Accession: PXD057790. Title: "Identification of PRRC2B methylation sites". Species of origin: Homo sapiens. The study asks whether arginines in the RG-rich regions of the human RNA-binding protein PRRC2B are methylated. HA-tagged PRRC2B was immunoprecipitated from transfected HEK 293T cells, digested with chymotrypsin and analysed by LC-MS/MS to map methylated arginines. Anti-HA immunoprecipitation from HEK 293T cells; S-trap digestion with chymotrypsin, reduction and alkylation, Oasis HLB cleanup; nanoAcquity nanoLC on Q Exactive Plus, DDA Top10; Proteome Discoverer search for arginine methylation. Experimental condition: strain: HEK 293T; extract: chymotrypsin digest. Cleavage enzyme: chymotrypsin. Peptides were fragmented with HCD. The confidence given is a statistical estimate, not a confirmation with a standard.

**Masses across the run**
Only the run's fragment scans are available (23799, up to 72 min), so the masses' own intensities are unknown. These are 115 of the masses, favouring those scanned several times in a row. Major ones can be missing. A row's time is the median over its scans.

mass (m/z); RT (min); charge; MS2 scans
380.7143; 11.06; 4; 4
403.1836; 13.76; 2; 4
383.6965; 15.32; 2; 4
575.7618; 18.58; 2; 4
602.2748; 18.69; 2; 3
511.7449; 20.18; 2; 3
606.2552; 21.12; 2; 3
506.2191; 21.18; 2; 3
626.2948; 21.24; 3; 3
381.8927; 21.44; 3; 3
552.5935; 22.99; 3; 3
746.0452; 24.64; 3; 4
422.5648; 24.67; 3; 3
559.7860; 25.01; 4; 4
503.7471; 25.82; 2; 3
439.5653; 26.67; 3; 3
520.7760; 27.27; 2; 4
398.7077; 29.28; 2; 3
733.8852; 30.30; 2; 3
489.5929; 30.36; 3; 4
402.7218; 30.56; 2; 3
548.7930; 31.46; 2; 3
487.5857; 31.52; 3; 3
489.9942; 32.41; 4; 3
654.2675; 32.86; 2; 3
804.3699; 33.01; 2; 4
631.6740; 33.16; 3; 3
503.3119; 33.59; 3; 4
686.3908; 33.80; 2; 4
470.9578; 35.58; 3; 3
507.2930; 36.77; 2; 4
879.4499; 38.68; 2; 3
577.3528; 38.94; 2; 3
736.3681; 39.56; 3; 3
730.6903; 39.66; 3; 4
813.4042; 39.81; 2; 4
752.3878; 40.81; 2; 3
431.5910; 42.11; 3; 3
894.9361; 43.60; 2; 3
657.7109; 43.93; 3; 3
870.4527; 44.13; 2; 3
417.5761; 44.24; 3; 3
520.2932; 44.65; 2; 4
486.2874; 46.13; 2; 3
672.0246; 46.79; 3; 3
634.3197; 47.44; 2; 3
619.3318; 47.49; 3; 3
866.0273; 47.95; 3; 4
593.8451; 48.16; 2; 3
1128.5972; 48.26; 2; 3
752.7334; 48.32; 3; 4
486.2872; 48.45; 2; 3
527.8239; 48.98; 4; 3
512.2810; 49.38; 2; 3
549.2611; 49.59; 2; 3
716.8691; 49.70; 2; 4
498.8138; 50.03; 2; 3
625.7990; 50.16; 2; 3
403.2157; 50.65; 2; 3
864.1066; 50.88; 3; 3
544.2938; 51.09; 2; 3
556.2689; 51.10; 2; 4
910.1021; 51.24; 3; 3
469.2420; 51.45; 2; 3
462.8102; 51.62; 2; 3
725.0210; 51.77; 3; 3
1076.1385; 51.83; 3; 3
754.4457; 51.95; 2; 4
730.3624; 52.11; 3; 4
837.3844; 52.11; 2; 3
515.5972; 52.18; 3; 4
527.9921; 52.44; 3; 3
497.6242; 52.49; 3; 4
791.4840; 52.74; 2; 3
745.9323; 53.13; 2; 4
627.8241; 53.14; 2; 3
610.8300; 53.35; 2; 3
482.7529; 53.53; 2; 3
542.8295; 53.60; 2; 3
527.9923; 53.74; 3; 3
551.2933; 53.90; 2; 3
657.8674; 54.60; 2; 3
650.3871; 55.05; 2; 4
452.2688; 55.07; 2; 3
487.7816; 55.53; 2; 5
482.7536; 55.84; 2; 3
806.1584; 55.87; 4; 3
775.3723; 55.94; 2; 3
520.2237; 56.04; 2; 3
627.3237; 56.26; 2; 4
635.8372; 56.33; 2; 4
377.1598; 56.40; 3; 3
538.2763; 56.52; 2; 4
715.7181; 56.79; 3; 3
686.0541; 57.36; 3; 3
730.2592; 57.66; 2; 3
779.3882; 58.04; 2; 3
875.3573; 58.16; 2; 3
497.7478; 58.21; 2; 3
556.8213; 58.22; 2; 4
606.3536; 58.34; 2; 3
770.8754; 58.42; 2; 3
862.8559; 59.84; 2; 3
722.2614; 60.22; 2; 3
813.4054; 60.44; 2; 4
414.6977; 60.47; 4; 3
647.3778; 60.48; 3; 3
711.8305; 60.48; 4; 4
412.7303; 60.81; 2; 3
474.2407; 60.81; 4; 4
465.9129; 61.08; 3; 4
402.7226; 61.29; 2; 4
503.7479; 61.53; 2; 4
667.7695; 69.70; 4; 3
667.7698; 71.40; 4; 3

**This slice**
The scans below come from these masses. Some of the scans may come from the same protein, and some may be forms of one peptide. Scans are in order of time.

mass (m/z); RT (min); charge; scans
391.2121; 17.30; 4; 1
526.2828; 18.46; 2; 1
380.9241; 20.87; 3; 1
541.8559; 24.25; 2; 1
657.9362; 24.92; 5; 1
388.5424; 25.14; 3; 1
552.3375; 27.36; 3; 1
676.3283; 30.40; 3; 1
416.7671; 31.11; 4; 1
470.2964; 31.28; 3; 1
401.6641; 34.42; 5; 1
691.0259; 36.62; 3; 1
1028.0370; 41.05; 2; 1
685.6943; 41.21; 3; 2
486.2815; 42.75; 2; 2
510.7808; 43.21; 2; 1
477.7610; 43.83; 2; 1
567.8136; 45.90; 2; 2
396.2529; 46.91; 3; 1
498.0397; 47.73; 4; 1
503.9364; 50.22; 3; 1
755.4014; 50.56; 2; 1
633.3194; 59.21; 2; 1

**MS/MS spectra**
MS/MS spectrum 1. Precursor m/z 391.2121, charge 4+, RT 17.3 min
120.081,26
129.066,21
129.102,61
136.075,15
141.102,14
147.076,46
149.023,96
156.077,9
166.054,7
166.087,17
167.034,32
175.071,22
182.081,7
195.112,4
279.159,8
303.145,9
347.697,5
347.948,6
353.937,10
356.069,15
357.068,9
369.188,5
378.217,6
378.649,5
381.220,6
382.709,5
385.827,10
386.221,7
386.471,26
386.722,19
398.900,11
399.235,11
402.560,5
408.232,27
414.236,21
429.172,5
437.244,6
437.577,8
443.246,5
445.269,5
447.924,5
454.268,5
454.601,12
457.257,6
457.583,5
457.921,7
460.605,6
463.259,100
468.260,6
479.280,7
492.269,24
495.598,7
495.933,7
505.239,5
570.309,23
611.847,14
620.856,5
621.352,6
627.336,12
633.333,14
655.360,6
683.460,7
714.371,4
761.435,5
Sequence: SSPRGGMKKKTTHF [98%]
Matched peaks:
  120.081 F immonium
  147.076 a2+
  166.087 y1+
  175.071 b2+
  303.145 y2+
  347.697 y12++++
  347.948 y12++++ 13C
  381.220 y6++
  445.269 y7++
  463.259 y12+++
  468.260 int. KTTH
  492.269 y13+++
  505.239 y4+
  621.352 b12-H2O++
  627.336 int. PRGGMK
  633.333 y5+
  761.435 y6+

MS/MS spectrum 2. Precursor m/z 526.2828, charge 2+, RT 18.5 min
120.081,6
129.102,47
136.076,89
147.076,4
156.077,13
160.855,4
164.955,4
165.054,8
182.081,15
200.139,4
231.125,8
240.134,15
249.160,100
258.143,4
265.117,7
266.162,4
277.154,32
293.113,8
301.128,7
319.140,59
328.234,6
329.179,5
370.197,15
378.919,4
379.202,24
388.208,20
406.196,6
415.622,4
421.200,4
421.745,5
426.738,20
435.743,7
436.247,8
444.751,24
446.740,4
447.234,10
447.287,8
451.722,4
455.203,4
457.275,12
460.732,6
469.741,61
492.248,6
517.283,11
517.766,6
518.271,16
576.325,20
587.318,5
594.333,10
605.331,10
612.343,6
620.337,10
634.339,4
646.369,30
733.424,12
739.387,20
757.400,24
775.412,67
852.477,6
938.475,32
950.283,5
Sequence: IYEKAKHY [99%]
Matched peaks:
  136.076 Y immonium
  182.081 y1+
  200.139 int. KA
  240.134 int. EK-H2O
  249.160 a2+
  258.143 int. EK
  265.117 int. YE-CO
  266.162 int. KH
  277.154 b2+
  293.113 int. YE
  301.128 y2-H2O+
  319.140 y2+
  328.234 int. KAK
  379.202 y6-H2O++
  388.208 y6++
  406.196 b3+
  426.738 b7-H2O++
  435.743 b7++
  447.234 y3+
  457.275 int. EKAK
  460.732 y7-H2O++
  469.741 y7++
  492.248 int. YEKA
  517.283 parent-H2O++
  517.766 parent-NH3++
  518.271 y4+
  587.318 b5-H2O+
  605.331 b5+
  646.369 y5+
  733.424 b6+
  757.400 y6-H2O+
  775.412 y6+
  852.477 b7-H2O+
  938.475 y7+

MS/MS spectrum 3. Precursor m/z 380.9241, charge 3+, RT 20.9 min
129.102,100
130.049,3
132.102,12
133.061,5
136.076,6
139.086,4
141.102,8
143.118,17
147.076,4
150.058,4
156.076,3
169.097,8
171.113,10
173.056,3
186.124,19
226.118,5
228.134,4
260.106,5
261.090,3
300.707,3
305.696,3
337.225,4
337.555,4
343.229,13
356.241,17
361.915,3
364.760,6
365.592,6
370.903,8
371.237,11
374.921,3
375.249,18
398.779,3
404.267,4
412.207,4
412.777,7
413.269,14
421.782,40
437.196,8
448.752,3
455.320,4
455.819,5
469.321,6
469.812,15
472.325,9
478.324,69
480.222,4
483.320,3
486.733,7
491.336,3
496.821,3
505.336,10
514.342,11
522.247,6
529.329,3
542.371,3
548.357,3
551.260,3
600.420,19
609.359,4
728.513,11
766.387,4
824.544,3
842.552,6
Sequence: GKINKKRIAL [99%]
Matched peaks:
  132.102 y1+
  141.102 b3-H2O++
  169.097 b2-NH3+
  186.124 b2+
  228.134 int. IN
  361.915 y9+++
  364.760 y6++
  371.237 int. NKK
  374.921 parent-H2O+++
  375.249 parent-NH3+++
  404.267 b7-H2O++
  413.269 b7++
  421.782 y7++
  469.321 int. KRIA
  469.812 b8++
  472.325 y4+
  478.324 y8++
  496.821 b9-NH3++
  505.336 b9++
  542.371 y9++
  600.420 y5+
  728.513 y6+
  842.552 y7+

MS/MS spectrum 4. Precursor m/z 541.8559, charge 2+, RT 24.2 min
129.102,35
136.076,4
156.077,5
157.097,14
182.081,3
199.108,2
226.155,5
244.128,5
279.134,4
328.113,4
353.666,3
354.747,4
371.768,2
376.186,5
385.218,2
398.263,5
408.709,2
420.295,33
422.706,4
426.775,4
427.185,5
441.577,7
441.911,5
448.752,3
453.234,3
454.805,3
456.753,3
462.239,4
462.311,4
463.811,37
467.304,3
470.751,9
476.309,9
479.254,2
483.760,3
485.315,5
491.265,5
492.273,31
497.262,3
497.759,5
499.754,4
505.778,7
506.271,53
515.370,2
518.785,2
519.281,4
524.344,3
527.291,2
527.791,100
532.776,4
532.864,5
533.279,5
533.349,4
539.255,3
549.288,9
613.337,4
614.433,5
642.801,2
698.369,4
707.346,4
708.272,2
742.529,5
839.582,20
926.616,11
Sequence: GVSPKVRKVL [99%]
Matched peaks:
  129.102 a2+
  157.097 b2+
  244.128 b3+
  371.768 y6++
  420.295 y7++
  426.775 b8++
  454.805 y8-H2O++
  463.811 y8++
  467.304 b9-H2O++
  476.309 b9++
  515.370 y4+
  614.433 y5+
  742.529 y6+
  839.582 y7+
  926.616 y8+

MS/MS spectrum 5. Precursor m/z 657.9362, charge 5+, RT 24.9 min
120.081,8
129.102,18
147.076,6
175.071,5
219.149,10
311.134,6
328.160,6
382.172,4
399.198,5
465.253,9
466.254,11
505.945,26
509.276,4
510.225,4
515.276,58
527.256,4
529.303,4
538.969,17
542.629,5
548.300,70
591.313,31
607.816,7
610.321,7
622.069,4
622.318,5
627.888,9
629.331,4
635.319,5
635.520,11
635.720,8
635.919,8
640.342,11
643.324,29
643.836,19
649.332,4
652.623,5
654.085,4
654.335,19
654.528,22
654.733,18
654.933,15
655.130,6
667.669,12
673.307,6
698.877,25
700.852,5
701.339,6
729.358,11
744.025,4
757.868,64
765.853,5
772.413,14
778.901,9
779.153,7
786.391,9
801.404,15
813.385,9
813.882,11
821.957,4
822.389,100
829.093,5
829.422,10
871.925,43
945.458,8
Sequence: SSPRGGMKKKTTHFVEGGDAGNREDQINRL [90%]
Matched peaks:
  120.081 F immonium
  147.076 a2+
  175.071 b2+
  465.253 b9++
  466.254 b13+++
  515.276 b14+++
  529.303 b10++
  548.300 b15+++
  591.313 b16+++
  607.816 y10++
  610.321 b17+++
  629.331 b18+++
  654.335 parent-H2O^5
  654.528 parent-NH3^5
  654.733 parent-NH3^5 13C
  654.933 parent-NH3^5 13C2
  655.130 parent-NH3^5 13C3
  667.669 b19+++
  673.307 b7+
  698.877 b13++
  700.852 y12++
  729.358 y13++
  757.868 y14++
  772.413 b14++
  786.391 y21+++
  801.404 b8+
  813.385 y15-H2O++
  813.882 y15-NH3++
  822.389 y15++
  829.093 y22+++
  829.422 y22+++ 13C
  871.925 y16++
  945.458 y17++

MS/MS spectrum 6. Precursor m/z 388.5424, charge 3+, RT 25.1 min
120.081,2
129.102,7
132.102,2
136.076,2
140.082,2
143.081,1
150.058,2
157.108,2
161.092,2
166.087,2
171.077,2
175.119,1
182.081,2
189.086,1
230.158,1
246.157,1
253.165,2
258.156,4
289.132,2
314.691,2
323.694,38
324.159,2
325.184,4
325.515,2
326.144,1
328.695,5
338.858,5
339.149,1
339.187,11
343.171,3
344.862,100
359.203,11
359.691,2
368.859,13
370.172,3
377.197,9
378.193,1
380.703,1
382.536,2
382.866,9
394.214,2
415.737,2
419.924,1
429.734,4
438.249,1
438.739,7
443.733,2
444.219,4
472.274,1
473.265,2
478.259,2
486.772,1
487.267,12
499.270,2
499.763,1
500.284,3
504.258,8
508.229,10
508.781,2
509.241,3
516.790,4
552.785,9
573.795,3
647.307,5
Sequence: RTEIRMARM [99%]
Matched peaks:
  150.058 y1+
  230.158 a2+
  258.156 b2+
  289.132 y2-NH3+
  324.159 y5-NH3++
  328.695 b5++
  359.203 a3+
  370.172 b3-NH3+
  377.197 y3+
  380.703 y6-NH3++
  382.536 parent-H2O+++
  382.866 parent-NH3+++
  394.214 b6++
  429.734 b7++
  499.270 b8-NH3++
  500.284 b4+
  504.258 y8++
  647.307 y5-NH3+

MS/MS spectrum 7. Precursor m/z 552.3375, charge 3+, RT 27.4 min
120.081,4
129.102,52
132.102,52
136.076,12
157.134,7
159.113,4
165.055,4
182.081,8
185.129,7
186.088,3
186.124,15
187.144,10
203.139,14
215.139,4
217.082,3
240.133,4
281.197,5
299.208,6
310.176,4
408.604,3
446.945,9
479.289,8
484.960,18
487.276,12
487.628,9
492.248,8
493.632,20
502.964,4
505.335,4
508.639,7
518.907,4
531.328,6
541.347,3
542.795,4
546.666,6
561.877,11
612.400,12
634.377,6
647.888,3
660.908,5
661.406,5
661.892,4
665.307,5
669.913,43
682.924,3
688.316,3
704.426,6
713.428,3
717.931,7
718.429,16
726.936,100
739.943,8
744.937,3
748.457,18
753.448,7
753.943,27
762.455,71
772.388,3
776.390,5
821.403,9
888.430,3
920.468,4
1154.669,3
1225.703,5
Relative to scan 3, this peptide measures about 514.24 Da heavier. Recurring here: scan 3's b2+, b9++ and y1+. Shifted by that mass, divided by the ion's charge: scan 3's b8++ to 726.936 (b13++ here).
Sequence: GKINKKRIALTDNAL [99%]
Matched peaks:
  132.102 y1+
  185.129 y2-H2O+
  186.088 int. NA
  186.124 b2+
  187.144 int. LT-CO
  203.139 y2+
  215.139 int. LT
  217.082 int. TD
  281.197 b3-H2O+
  299.208 b3+
  505.335 b9++
  541.347 b5+
  546.666 parent-NH3+++
  561.877 b10++
  612.400 b11++
  660.908 b12-H2O++
  661.406 b12-NH3++
  669.913 b12++
  717.931 b13-H2O++
  718.429 b13-NH3++
  726.936 b13++
  753.448 b14-H2O++
  753.943 b14-NH3++
  762.455 b14++

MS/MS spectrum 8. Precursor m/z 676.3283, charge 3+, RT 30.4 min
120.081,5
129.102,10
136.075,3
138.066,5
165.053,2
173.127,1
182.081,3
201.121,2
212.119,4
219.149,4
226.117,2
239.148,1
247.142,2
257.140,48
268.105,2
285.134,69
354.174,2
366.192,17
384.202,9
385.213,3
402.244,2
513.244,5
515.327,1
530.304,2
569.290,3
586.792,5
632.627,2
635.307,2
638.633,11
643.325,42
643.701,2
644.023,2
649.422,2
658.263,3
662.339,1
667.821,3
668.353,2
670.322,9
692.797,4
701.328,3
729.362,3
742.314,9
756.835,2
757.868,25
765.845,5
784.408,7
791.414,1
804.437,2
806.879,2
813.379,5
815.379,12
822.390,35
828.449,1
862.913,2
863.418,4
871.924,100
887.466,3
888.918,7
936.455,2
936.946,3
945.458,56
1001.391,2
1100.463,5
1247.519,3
Against scan 5, the neutral mass is about 1258.68 Da lighter. The peaks in common include scan 5's y13++, y14++, y15++, y16++ and y17++.
Sequence: HFVEGGDAGNREDQINRL [99%]
Matched peaks:
  120.081 F immonium
  219.149 int. FV-CO
  247.142 int. FV
  257.140 a2+
  285.134 b2+
  366.192 b3-H2O+
  384.202 b3+
  402.244 y3+
  513.244 b4+
  515.327 y4+
  670.322 parent-H2O+++
  692.797 b13++
  729.362 y13++
  742.314 b7+
  757.868 y14++
  822.390 y15++
  862.913 y16-H2O++
  863.418 y16-NH3++
  871.924 y16++
  887.466 y7+
  936.455 y17-H2O++
  936.946 y17-NH3++
  945.458 y17++

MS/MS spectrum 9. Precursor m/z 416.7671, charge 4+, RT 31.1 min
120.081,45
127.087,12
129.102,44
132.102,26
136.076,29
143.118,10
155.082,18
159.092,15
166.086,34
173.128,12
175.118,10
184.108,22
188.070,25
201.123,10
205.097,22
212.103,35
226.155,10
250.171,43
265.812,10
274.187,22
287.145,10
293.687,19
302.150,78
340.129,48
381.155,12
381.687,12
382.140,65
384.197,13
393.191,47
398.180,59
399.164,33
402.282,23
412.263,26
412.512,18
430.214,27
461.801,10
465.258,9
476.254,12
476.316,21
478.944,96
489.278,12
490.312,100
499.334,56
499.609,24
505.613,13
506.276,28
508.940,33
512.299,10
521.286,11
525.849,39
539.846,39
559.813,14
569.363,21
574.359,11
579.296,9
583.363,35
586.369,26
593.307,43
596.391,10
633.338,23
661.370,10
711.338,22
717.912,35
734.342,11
Sequence: VIRIRGINGVSPKVR [99%]
Matched peaks:
  175.118 y1+
  250.171 y4++
  274.187 y2+
  293.687 y5++
  402.282 y3+
  412.263 parent-H2O++++
  412.512 parent-NH3++++
  461.801 b8++
  490.312 b9++
  499.334 y4+
  539.846 b10++
  574.359 b11-H2O++
  583.363 b11++
  586.369 y5+

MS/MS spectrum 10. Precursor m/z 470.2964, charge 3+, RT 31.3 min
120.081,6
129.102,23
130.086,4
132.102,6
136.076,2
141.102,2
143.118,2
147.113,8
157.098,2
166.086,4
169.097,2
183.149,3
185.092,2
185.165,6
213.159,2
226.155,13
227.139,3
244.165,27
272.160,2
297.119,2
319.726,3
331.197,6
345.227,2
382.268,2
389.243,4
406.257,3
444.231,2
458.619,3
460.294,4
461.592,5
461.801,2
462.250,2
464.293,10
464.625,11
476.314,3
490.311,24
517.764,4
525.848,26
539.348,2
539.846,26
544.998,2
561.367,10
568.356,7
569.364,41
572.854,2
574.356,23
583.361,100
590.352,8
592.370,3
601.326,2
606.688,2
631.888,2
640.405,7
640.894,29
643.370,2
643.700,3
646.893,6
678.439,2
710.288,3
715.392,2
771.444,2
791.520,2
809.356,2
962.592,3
Relative to scan 9, the neutral mass is about 255.17 Da lighter. Recurring here: scan 9's b8++, b9++, b10++ and b11++. Moved by the same mass: scan 9's y3+ to 147.113 (y1+ here), y4+ to 244.165 (y2+ here), y5+ to 331.197 (y3+ here).
Sequence: VIRIRGINGVSPK [99%]
Matched peaks:
  129.102 y1-H2O+
  130.086 y1-NH3+
  147.113 y1+
  157.098 y3-H2O++
  185.092 int. SP
  185.165 a2+
  213.159 b2+
  226.155 y2-H2O+
  227.139 y2-NH3+
  244.165 y2+
  319.726 b5++
  331.197 y3+
  461.801 b8++
  464.293 parent-H2O+++
  464.625 parent-NH3+++
  490.311 b9++
  539.846 b10++
  574.356 b11-H2O++
  583.361 b11++
  590.352 y11-NH3++
  601.326 y6+
  631.888 b12++
  646.893 y12-NH3++
  678.439 b6-NH3+
  791.520 b7-NH3+
  962.592 b9-NH3+

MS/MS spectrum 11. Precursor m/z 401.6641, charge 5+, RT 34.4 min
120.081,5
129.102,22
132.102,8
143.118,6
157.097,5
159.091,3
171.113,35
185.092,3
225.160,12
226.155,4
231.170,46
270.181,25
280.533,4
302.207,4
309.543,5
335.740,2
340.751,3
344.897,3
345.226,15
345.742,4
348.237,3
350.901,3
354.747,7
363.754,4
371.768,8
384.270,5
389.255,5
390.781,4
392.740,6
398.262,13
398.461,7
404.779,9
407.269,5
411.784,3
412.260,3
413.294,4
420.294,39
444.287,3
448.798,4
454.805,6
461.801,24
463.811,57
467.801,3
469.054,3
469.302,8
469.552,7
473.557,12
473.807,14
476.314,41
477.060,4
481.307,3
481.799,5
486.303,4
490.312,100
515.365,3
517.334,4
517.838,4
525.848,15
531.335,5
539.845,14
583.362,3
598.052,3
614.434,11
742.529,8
Compared with scan 9, this peptide measures about 340.24 Da heavier. Shared peaks include that scan's b8++, b9++, b10++ and b11++. Moved by the same mass, divided by the ion's charge: scan 9's y1+ to 515.365 (y4+ here), y2+ to 614.434 (y5+ here), y3+ to 742.529 (y6+ here), y4++ to 420.294 (y7++ here), y5++ to 463.811 (y8++ here).
Sequence: VIRIRGINGVSPKVRKVL [99%]
Matched peaks:
  129.102 int. GV-CO
  132.102 y1+
  143.118 int. GI-CO
  157.097 int. GV
  171.113 int. GI
  185.092 int. SP
  226.155 int. PK
  231.170 y2+
  280.533 y7+++
  309.543 y8+++
  348.237 b6++
  371.768 y6++
  384.270 int. KVR
  398.262 parent-NH3^5
  398.461 parent-NH3^5 13C
  404.779 b7++
  411.784 y7-NH3++
  420.294 y7++
  454.805 y8-H2O++
  461.801 b8++
  463.811 y8++
  481.307 b9-H2O++
  481.799 b9-NH3++
  490.312 b9++
  515.365 y4+
  531.335 b10-NH3++
  539.845 b10++
  583.362 b11++
  598.052 y16+++
  614.434 y5+
  742.529 y6+

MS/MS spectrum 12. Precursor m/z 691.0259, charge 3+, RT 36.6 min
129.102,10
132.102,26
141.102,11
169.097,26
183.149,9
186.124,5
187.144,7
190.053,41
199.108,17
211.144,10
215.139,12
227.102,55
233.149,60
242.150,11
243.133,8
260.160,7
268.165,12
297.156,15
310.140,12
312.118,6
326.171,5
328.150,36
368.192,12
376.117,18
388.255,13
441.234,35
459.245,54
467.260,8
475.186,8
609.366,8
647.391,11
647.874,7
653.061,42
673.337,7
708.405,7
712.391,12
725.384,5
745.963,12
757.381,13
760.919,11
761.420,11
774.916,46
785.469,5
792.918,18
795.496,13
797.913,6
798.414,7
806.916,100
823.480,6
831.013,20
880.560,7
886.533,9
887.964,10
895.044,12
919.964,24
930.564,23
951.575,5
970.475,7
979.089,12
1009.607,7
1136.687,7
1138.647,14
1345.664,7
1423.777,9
Sequence: [Acetyl]-M[Oxidation]EGVEEKKKEVPAVPETL [90%]
Matched peaks:
  132.102 y1+
  141.102 int. PA-CO
  169.097 int. PA
  190.053 b1+
  199.108 int. PE-CO
  215.139 y2-H2O+
  227.102 int. PE
  233.149 y2+
  268.165 int. VPA
  310.140 int. PET-H2O
  312.118 b3-CH4SO+
  326.171 int. EVP
  328.150 int. PET
  376.117 b3+
  441.234 y4-H2O+
  459.245 y4+
  475.186 b4+
  673.337 b11++
  757.381 b13++
  797.913 b14-H2O++
  798.414 b14-H2O++ 13C
  806.916 b14++
  919.964 b16++
  1345.664 b11+
Another precursor seems to contribute: IPAQAVGAIIGKKGQHIKQL, charge 3, m/z 690.76; its peaks: b2+ 211.144, y2+ 260.160, y3+ 388.255, b8+ 708.405, y7+ 823.480, y8+ 951.575, y10+ 1136.687

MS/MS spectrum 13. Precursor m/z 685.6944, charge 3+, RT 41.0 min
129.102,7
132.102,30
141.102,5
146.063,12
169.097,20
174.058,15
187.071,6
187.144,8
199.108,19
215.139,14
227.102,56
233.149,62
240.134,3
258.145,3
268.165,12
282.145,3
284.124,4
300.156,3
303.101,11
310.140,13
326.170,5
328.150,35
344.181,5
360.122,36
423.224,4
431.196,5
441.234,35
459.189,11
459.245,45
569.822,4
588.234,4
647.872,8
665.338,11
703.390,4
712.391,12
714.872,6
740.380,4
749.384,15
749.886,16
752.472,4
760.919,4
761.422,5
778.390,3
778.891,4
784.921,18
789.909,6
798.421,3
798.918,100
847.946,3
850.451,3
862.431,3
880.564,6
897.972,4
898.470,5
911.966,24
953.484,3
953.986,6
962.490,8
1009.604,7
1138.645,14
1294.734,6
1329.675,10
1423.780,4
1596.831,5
Compared with scan 12, this peptide measures about 15.99 Da lighter. Recurring here: that scan's y1+, y2+ and y4+. Shifted by that mass, divided by the ion's charge: that scan's b1+ to 174.058, b3+ to 360.122, b4+ to 459.189, b11+ to 1329.675, b11++ to 665.338.
Sequence: [Acetyl]-MEGVEEKKKEVPAVPETL [99%]
Matched peaks:
  132.102 y1+
  141.102 int. PA-CO
  146.063 a1+
  169.097 int. PA
  174.058 b1+
  187.071 int. EG
  199.108 int. PE-CO
  215.139 y2-H2O+
  227.102 int. PE
  233.149 y2+
  240.134 int. EK-H2O
  258.145 int. EK
  268.165 int. VPA
  303.101 b2+
  310.140 int. PET-H2O
  326.170 int. EVP
  328.150 int. PET
  344.181 y3-H2O+
  360.122 b3+
  431.196 a4+
  441.234 y4-H2O+
  459.189 b4+
  459.245 y4+
  588.234 b5+
  665.338 b11++
  740.380 b13-H2O++
  749.384 b13++
  749.886 b13++ 13C
  789.909 b14-H2O++
  798.918 b14++
  911.966 b16++
  953.484 b17-H2O++
  953.986 b17-NH3++
  962.490 b17++
  1329.675 b11+
  1596.831 b14+

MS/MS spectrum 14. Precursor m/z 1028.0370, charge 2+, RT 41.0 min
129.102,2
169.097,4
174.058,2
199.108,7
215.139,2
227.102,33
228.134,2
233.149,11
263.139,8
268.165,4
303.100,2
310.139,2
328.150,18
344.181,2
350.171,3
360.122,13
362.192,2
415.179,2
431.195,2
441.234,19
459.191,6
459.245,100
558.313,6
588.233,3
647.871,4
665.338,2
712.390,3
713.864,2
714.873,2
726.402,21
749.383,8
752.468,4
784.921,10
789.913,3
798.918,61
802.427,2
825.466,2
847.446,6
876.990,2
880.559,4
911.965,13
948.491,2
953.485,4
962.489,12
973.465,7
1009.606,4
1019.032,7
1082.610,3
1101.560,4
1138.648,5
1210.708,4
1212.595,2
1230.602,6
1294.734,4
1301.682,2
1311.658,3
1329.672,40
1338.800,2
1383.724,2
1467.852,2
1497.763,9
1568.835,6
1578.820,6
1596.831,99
The same neutral mass as scan 13, at another charge and at about the same time. The peaks in common include that scan's b11++, b13++, b14+, b14++, b16++, b17++, y2+ and y4+.
Sequence: [Acetyl]-MEGVEEKKKEVPAVPETL [99%]
Matched peaks:
  169.097 int. PA
  174.058 b1+
  199.108 int. PE-CO
  215.139 y2-H2O+
  227.102 int. PE
  233.149 y2+
  268.165 int. VPA
  303.100 b2+
  310.139 int. PET-H2O
  328.150 int. PET
  344.181 y3-H2O+
  360.122 b3+
  362.192 y3+
  415.179 int. EGVE
  431.195 a4+
  441.234 y4-H2O+
  459.191 b4+
  459.245 y4+
  558.313 y5+
  588.233 b5+
  665.338 b11++
  713.864 b12++
  726.402 y7+
  749.383 b13++
  789.913 b14-H2O++
  798.918 b14++
  825.466 y8+
  847.446 b15++
  876.990 y16++
  911.965 b16++
  953.485 b17-H2O++
  962.489 b17++
  973.465 b8+
  1019.032 parent-H2O++
  1082.610 y10+
  1101.560 b9+
  1210.708 y11+
  1212.595 b10-H2O+
  1230.602 b10+
  1301.682 a11+
  1311.658 b11-H2O+
  1329.672 b11+
  1338.800 y12+
  1467.852 y13+
  1497.763 b13+
  1568.835 a14+
  1578.820 b14-H2O+
  1596.831 b14+

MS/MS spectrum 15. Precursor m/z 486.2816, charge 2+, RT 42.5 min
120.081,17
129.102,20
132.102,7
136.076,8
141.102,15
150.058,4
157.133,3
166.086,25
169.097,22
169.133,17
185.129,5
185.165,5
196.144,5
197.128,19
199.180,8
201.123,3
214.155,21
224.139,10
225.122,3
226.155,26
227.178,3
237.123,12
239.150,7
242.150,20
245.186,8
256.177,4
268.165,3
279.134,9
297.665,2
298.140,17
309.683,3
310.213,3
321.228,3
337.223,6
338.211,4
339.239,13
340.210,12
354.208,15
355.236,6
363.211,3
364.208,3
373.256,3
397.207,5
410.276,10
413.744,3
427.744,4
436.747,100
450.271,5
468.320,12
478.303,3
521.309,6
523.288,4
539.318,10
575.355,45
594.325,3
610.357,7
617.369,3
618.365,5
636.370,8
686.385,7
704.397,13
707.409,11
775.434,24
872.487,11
Sequence: VPAEPKLAF [99%]
Matched peaks:
  120.081 F immonium
  141.102 int. PA-CO
  157.133 int. LA-CO
  166.086 y1+
  169.097 int. PA
  169.133 a2+
  185.129 int. LA
  197.128 b2+
  226.155 int. PK
  237.123 y2+
  268.165 b3+
  298.140 int. PAE
  339.239 int. PKL
  397.207 b4+
  410.276 int. PKLA
  427.744 y8-H2O++
  436.747 y8++
  478.303 y4+
  523.288 int. PAEPK
  575.355 y5+
  636.370 int. PAEPKL
  686.385 y6-H2O+
  704.397 y6+
  775.434 y7+
  872.487 y8+

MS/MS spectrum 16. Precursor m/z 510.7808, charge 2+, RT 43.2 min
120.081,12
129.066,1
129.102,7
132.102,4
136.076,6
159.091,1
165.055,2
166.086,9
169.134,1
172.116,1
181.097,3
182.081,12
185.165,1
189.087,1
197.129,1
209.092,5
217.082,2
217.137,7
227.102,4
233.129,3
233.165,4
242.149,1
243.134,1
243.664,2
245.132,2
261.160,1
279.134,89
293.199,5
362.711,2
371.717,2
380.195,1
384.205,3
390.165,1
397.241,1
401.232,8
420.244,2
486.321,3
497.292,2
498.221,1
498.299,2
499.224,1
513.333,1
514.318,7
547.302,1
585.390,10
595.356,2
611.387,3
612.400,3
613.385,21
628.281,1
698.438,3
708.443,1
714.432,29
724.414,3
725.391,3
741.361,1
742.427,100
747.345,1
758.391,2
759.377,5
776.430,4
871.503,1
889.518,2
Sequence: MLRIVEPY [99%]
Matched peaks:
  136.076 Y immonium
  182.081 y1+
  209.092 int. EP-H2O
  217.137 a2+
  227.102 int. EP
  245.132 b2+
  279.134 y2+
  362.711 b6-H2O++
  371.717 b6++
  384.205 b3-NH3+
  390.165 y3-H2O+
  401.232 b3+
  420.244 b7++
  486.321 a4+
  497.292 b4-NH3+
  514.318 b4+
  585.390 a5+
  613.385 b5+
  714.432 a6+
  724.414 b6-H2O+
  742.427 b6+
  776.430 y6+
  871.503 y7-H2O+
  889.518 y7+

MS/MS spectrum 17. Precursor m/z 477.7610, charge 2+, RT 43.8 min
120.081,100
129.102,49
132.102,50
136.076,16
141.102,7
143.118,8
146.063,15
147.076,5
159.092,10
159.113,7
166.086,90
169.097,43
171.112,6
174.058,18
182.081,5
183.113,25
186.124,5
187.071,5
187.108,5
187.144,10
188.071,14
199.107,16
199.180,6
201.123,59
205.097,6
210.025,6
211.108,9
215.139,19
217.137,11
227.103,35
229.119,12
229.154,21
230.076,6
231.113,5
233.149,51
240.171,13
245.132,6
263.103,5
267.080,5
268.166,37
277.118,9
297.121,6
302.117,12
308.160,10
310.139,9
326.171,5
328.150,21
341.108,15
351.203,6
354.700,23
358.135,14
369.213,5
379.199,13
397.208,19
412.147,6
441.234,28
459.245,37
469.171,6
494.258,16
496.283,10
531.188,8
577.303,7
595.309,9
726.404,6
Compared with scan 14, the neutral mass is about 1100.55 Da lighter. Shared peaks include that scan's y2+, y4+ and y7+. Moved by the same mass: scan 14's b11+ to 229.119 (b2+ here), b13+ to 397.208 (b4+ here).
Sequence: EVPAVPETL [99%]
Matched peaks:
  132.102 y1+
  201.123 a2+
  211.108 b2-H2O+
  215.139 y2-H2O+
  229.119 b2+
  233.149 y2+
  268.166 int. VPA
  308.160 b3-H2O+
  310.139 int. PET-H2O
  326.171 b3+
  328.150 int. PET
  369.213 a4+
  379.199 b4-H2O+
  397.208 b4+
  441.234 y4-H2O+
  459.245 y4+
  494.258 int. PAVPE
  595.309 int. PAVPET
  726.404 y7+

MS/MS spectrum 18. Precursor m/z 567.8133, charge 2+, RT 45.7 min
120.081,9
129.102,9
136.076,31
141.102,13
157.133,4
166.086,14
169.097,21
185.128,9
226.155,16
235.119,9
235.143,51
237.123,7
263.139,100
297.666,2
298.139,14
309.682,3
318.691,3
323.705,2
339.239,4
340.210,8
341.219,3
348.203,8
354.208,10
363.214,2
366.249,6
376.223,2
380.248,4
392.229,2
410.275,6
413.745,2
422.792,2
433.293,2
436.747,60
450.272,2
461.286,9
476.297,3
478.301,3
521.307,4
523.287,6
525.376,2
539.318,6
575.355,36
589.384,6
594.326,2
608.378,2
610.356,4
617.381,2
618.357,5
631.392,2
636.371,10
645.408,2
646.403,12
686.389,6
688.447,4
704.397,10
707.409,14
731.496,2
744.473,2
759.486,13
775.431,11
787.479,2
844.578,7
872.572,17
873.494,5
Relative to scan 15, this peptide measures about 163.06 Da heavier. Shared peaks include scan 15's y1+, y2+, y4+, y5+, y6+, y7+ and y8++.
Sequence: YVPAEPKLAF [99%]
Matched peaks:
  120.081 F immonium
  136.076 Y immonium
  141.102 int. PA-CO
  166.086 y1+
  169.097 int. PA
  226.155 int. PK
  235.143 a2+
  237.123 y2+
  263.139 b2+
  298.139 int. PAE
  339.239 int. PKL
  410.275 int. PKLA
  436.747 y8++
  478.301 y4+
  523.287 int. PAEPK
  575.355 y5+
  636.371 int. PAEPKL
  686.389 y6-H2O+
  704.397 y6+
  775.431 y7+
Another precursor seems to contribute: LAVKPHIIPF, charge 2, m/z 567.85; its peaks: b2+ 185.128, y3+ 376.223, b6+ 646.403, b7+ 759.486, b8+ 872.572

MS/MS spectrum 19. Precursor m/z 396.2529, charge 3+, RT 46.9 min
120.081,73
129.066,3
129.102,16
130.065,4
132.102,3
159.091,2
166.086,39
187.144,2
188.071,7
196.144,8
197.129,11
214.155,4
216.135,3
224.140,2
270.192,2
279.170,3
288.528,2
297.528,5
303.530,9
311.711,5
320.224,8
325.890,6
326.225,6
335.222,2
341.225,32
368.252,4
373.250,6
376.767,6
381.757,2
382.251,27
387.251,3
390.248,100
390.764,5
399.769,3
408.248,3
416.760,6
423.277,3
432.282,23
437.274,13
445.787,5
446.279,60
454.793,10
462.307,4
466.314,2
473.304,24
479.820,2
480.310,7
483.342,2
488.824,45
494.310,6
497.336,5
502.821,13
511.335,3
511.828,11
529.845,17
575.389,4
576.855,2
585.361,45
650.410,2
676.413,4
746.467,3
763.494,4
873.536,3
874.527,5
Sequence: QLLRLRQIF [99%]
Matched peaks:
  120.081 F immonium
  166.086 y1+
  214.155 a2+
  224.140 b2-H2O+
  270.192 int. LR
  279.170 y2+
  381.757 b6-H2O++
  382.251 b6-NH3++
  390.248 parent-H2O+++
  390.764 b6++
  408.248 y6-NH3++
  416.760 y6++
  445.787 b7-H2O++
  446.279 b7-NH3++
  454.793 b7++
  473.304 y7++
  483.342 a4+
  494.310 b4-NH3+
  502.821 b8-NH3++
  511.335 b4+
  529.845 y8++
  676.413 y5+
  763.494 b6-NH3+

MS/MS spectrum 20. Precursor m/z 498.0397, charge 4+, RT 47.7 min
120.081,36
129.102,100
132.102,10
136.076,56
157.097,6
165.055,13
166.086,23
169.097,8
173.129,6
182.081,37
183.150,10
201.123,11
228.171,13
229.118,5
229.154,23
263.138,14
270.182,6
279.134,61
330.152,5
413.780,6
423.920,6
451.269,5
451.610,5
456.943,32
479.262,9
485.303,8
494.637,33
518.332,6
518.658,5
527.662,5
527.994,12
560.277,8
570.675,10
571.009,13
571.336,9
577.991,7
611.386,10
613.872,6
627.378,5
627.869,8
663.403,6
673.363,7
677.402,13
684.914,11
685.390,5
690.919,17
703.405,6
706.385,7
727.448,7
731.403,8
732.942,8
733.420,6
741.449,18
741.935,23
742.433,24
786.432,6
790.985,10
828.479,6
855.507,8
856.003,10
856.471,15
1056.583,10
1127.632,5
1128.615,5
Sequence: VKLNKASINMLRIVEPY via the M+1 peak [90%]
Matched peaks:
  136.076 Y immonium
  182.081 y1+
  228.171 b2+
  279.134 y2+
  456.943 b12+++
  494.637 b13+++
  527.662 b14+++
  527.994 b14+++ 13C
  570.675 b15+++
  571.009 b15+++ 13C
  684.914 b12++
  732.942 b13-NH3++
  790.985 b14++
  855.507 b15++
  856.003 b15++ 13C

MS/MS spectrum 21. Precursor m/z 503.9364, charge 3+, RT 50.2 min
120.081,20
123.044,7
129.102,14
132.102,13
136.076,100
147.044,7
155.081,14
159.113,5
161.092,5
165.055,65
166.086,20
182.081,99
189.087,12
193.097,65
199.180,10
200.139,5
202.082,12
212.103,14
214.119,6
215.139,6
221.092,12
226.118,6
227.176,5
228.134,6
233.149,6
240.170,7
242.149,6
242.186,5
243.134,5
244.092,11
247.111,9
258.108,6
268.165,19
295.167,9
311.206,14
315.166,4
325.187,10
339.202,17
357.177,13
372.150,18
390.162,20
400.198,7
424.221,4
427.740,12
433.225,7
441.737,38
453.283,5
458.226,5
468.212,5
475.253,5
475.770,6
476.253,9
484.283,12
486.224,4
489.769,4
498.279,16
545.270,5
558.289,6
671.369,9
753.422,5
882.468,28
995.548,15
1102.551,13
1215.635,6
Sequence: GYPNLKSVNELIY [90%]
Matched peaks:
  136.076 Y immonium
  182.081 y1+
  193.097 a2+
  221.092 b2+
  295.167 y2+
  325.187 int. PNL
  357.177 int. NEL
  453.283 int. PNLK
  545.270 b5+
  1102.551 b10+
  1215.635 b11+

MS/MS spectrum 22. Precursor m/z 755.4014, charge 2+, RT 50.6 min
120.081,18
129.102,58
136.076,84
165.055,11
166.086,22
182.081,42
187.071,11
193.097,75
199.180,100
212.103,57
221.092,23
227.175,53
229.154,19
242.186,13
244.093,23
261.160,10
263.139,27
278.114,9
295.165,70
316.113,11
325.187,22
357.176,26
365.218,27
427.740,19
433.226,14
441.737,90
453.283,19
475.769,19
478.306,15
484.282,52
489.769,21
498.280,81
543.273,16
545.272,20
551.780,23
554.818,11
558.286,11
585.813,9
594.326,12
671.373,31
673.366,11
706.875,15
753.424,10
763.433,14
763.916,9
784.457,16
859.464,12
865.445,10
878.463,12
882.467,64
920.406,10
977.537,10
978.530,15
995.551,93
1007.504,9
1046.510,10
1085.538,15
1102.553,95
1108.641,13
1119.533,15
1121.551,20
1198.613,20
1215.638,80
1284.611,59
Same neutral mass as scan 21, at another charge and at about the same time. Shared peaks include that scan's b2+, b5+, b10+, b11+, y1+ and y2+.
Sequence: GYPNLKSVNELIY [99%]
Matched peaks:
  136.076 Y immonium
  182.081 y1+
  193.097 a2+
  221.092 b2+
  295.165 y2+
  325.187 int. PNL
  357.176 int. NEL
  453.283 int. PNLK
  545.272 b5+
  551.780 b10++
  673.366 b6+
  859.464 b8+
  1102.553 b10+
  1198.613 b11-NH3+
  1215.638 b11+

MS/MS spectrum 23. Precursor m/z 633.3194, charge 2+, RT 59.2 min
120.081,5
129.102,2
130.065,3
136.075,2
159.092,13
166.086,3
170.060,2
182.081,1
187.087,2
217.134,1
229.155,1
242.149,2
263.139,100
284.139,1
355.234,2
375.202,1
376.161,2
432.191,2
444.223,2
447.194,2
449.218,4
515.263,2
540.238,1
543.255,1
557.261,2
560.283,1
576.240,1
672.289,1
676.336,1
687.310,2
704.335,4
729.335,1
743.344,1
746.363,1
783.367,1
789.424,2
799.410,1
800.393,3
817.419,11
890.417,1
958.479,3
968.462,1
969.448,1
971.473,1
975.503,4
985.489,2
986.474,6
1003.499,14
Sequence: KEANNFLWPF [99%]
Matched peaks:
  120.081 F immonium
  159.092 W immonium
  166.086 y1+
  263.139 y2+
  284.139 int. WP
  375.202 int. NFL
  376.161 int. NNF
  449.218 y3+
  540.238 b5-NH3+
  557.261 b5+
  676.336 a6+
  687.310 b6-NH3+
  704.335 b6+
  789.424 a7+
  799.410 b7-H2O+
  800.393 b7-NH3+
  817.419 b7+
  975.503 a8+
  985.489 b8-H2O+
  986.474 b8-NH3+
  1003.499 b8+

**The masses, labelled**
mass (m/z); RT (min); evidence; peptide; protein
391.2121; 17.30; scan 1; SSPRGGMKKKTTHF; RPL7
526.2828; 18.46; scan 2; IYEKAKHY; RPL7
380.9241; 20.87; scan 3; GKINKKRIAL; RPL7
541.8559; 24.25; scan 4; GVSPKVRKVL; RPL7
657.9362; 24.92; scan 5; SSPRGGMKKKTTHFVEGGDAGNREDQINRL; RPL7
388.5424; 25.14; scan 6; RTEIRMARM; RPL7
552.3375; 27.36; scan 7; GKINKKRIALTDNAL; RPL7
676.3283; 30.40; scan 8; HFVEGGDAGNREDQINRL; RPL7
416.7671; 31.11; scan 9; VIRIRGINGVSPKVR; RPL7
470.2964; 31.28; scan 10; VIRIRGINGVSPK; RPL7
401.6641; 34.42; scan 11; VIRIRGINGVSPKVRKVL; RPL7
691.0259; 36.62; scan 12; [Acetyl]-M[Oxidation]EGVEEKKKEVPAVPETL; RPL7
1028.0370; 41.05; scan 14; [Acetyl]-MEGVEEKKKEVPAVPETL; RPL7
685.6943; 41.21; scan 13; [Acetyl]-MEGVEEKKKEVPAVPETL; RPL7
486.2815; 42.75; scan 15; VPAEPKLAF; RPL7
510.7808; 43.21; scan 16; MLRIVEPY; RPL7 (or a close relative)
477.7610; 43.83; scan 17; EVPAVPETL; RPL7
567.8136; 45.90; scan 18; YVPAEPKLAF; RPL7
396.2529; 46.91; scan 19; QLLRLRQIF; RPL7
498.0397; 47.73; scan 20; VKLNKASINMLRIVEPY via the M+1 peak; RPL7
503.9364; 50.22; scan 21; GYPNLKSVNELIY; RPL7
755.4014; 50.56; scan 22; GYPNLKSVNELIY; RPL7
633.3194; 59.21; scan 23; KEANNFLWPF; RPL7

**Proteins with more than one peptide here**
- Scans 1, 2, 3, 4, 5, 6, 7, 8, 9, 10, 11, 12, 13, 14, 15, 16, 17, 18, 19, 20, 21, 22 and 23: 20 peptides of Large ribosomal subunit protein uL30 (RPL7, P18124). These scans cover residues 1-18, 50-57, 66-74, 82-118, 123-139, 143-155, 160-174, 202-211 and 214-243 of its 248 residues. 1 of the peptides could also come from a close relative.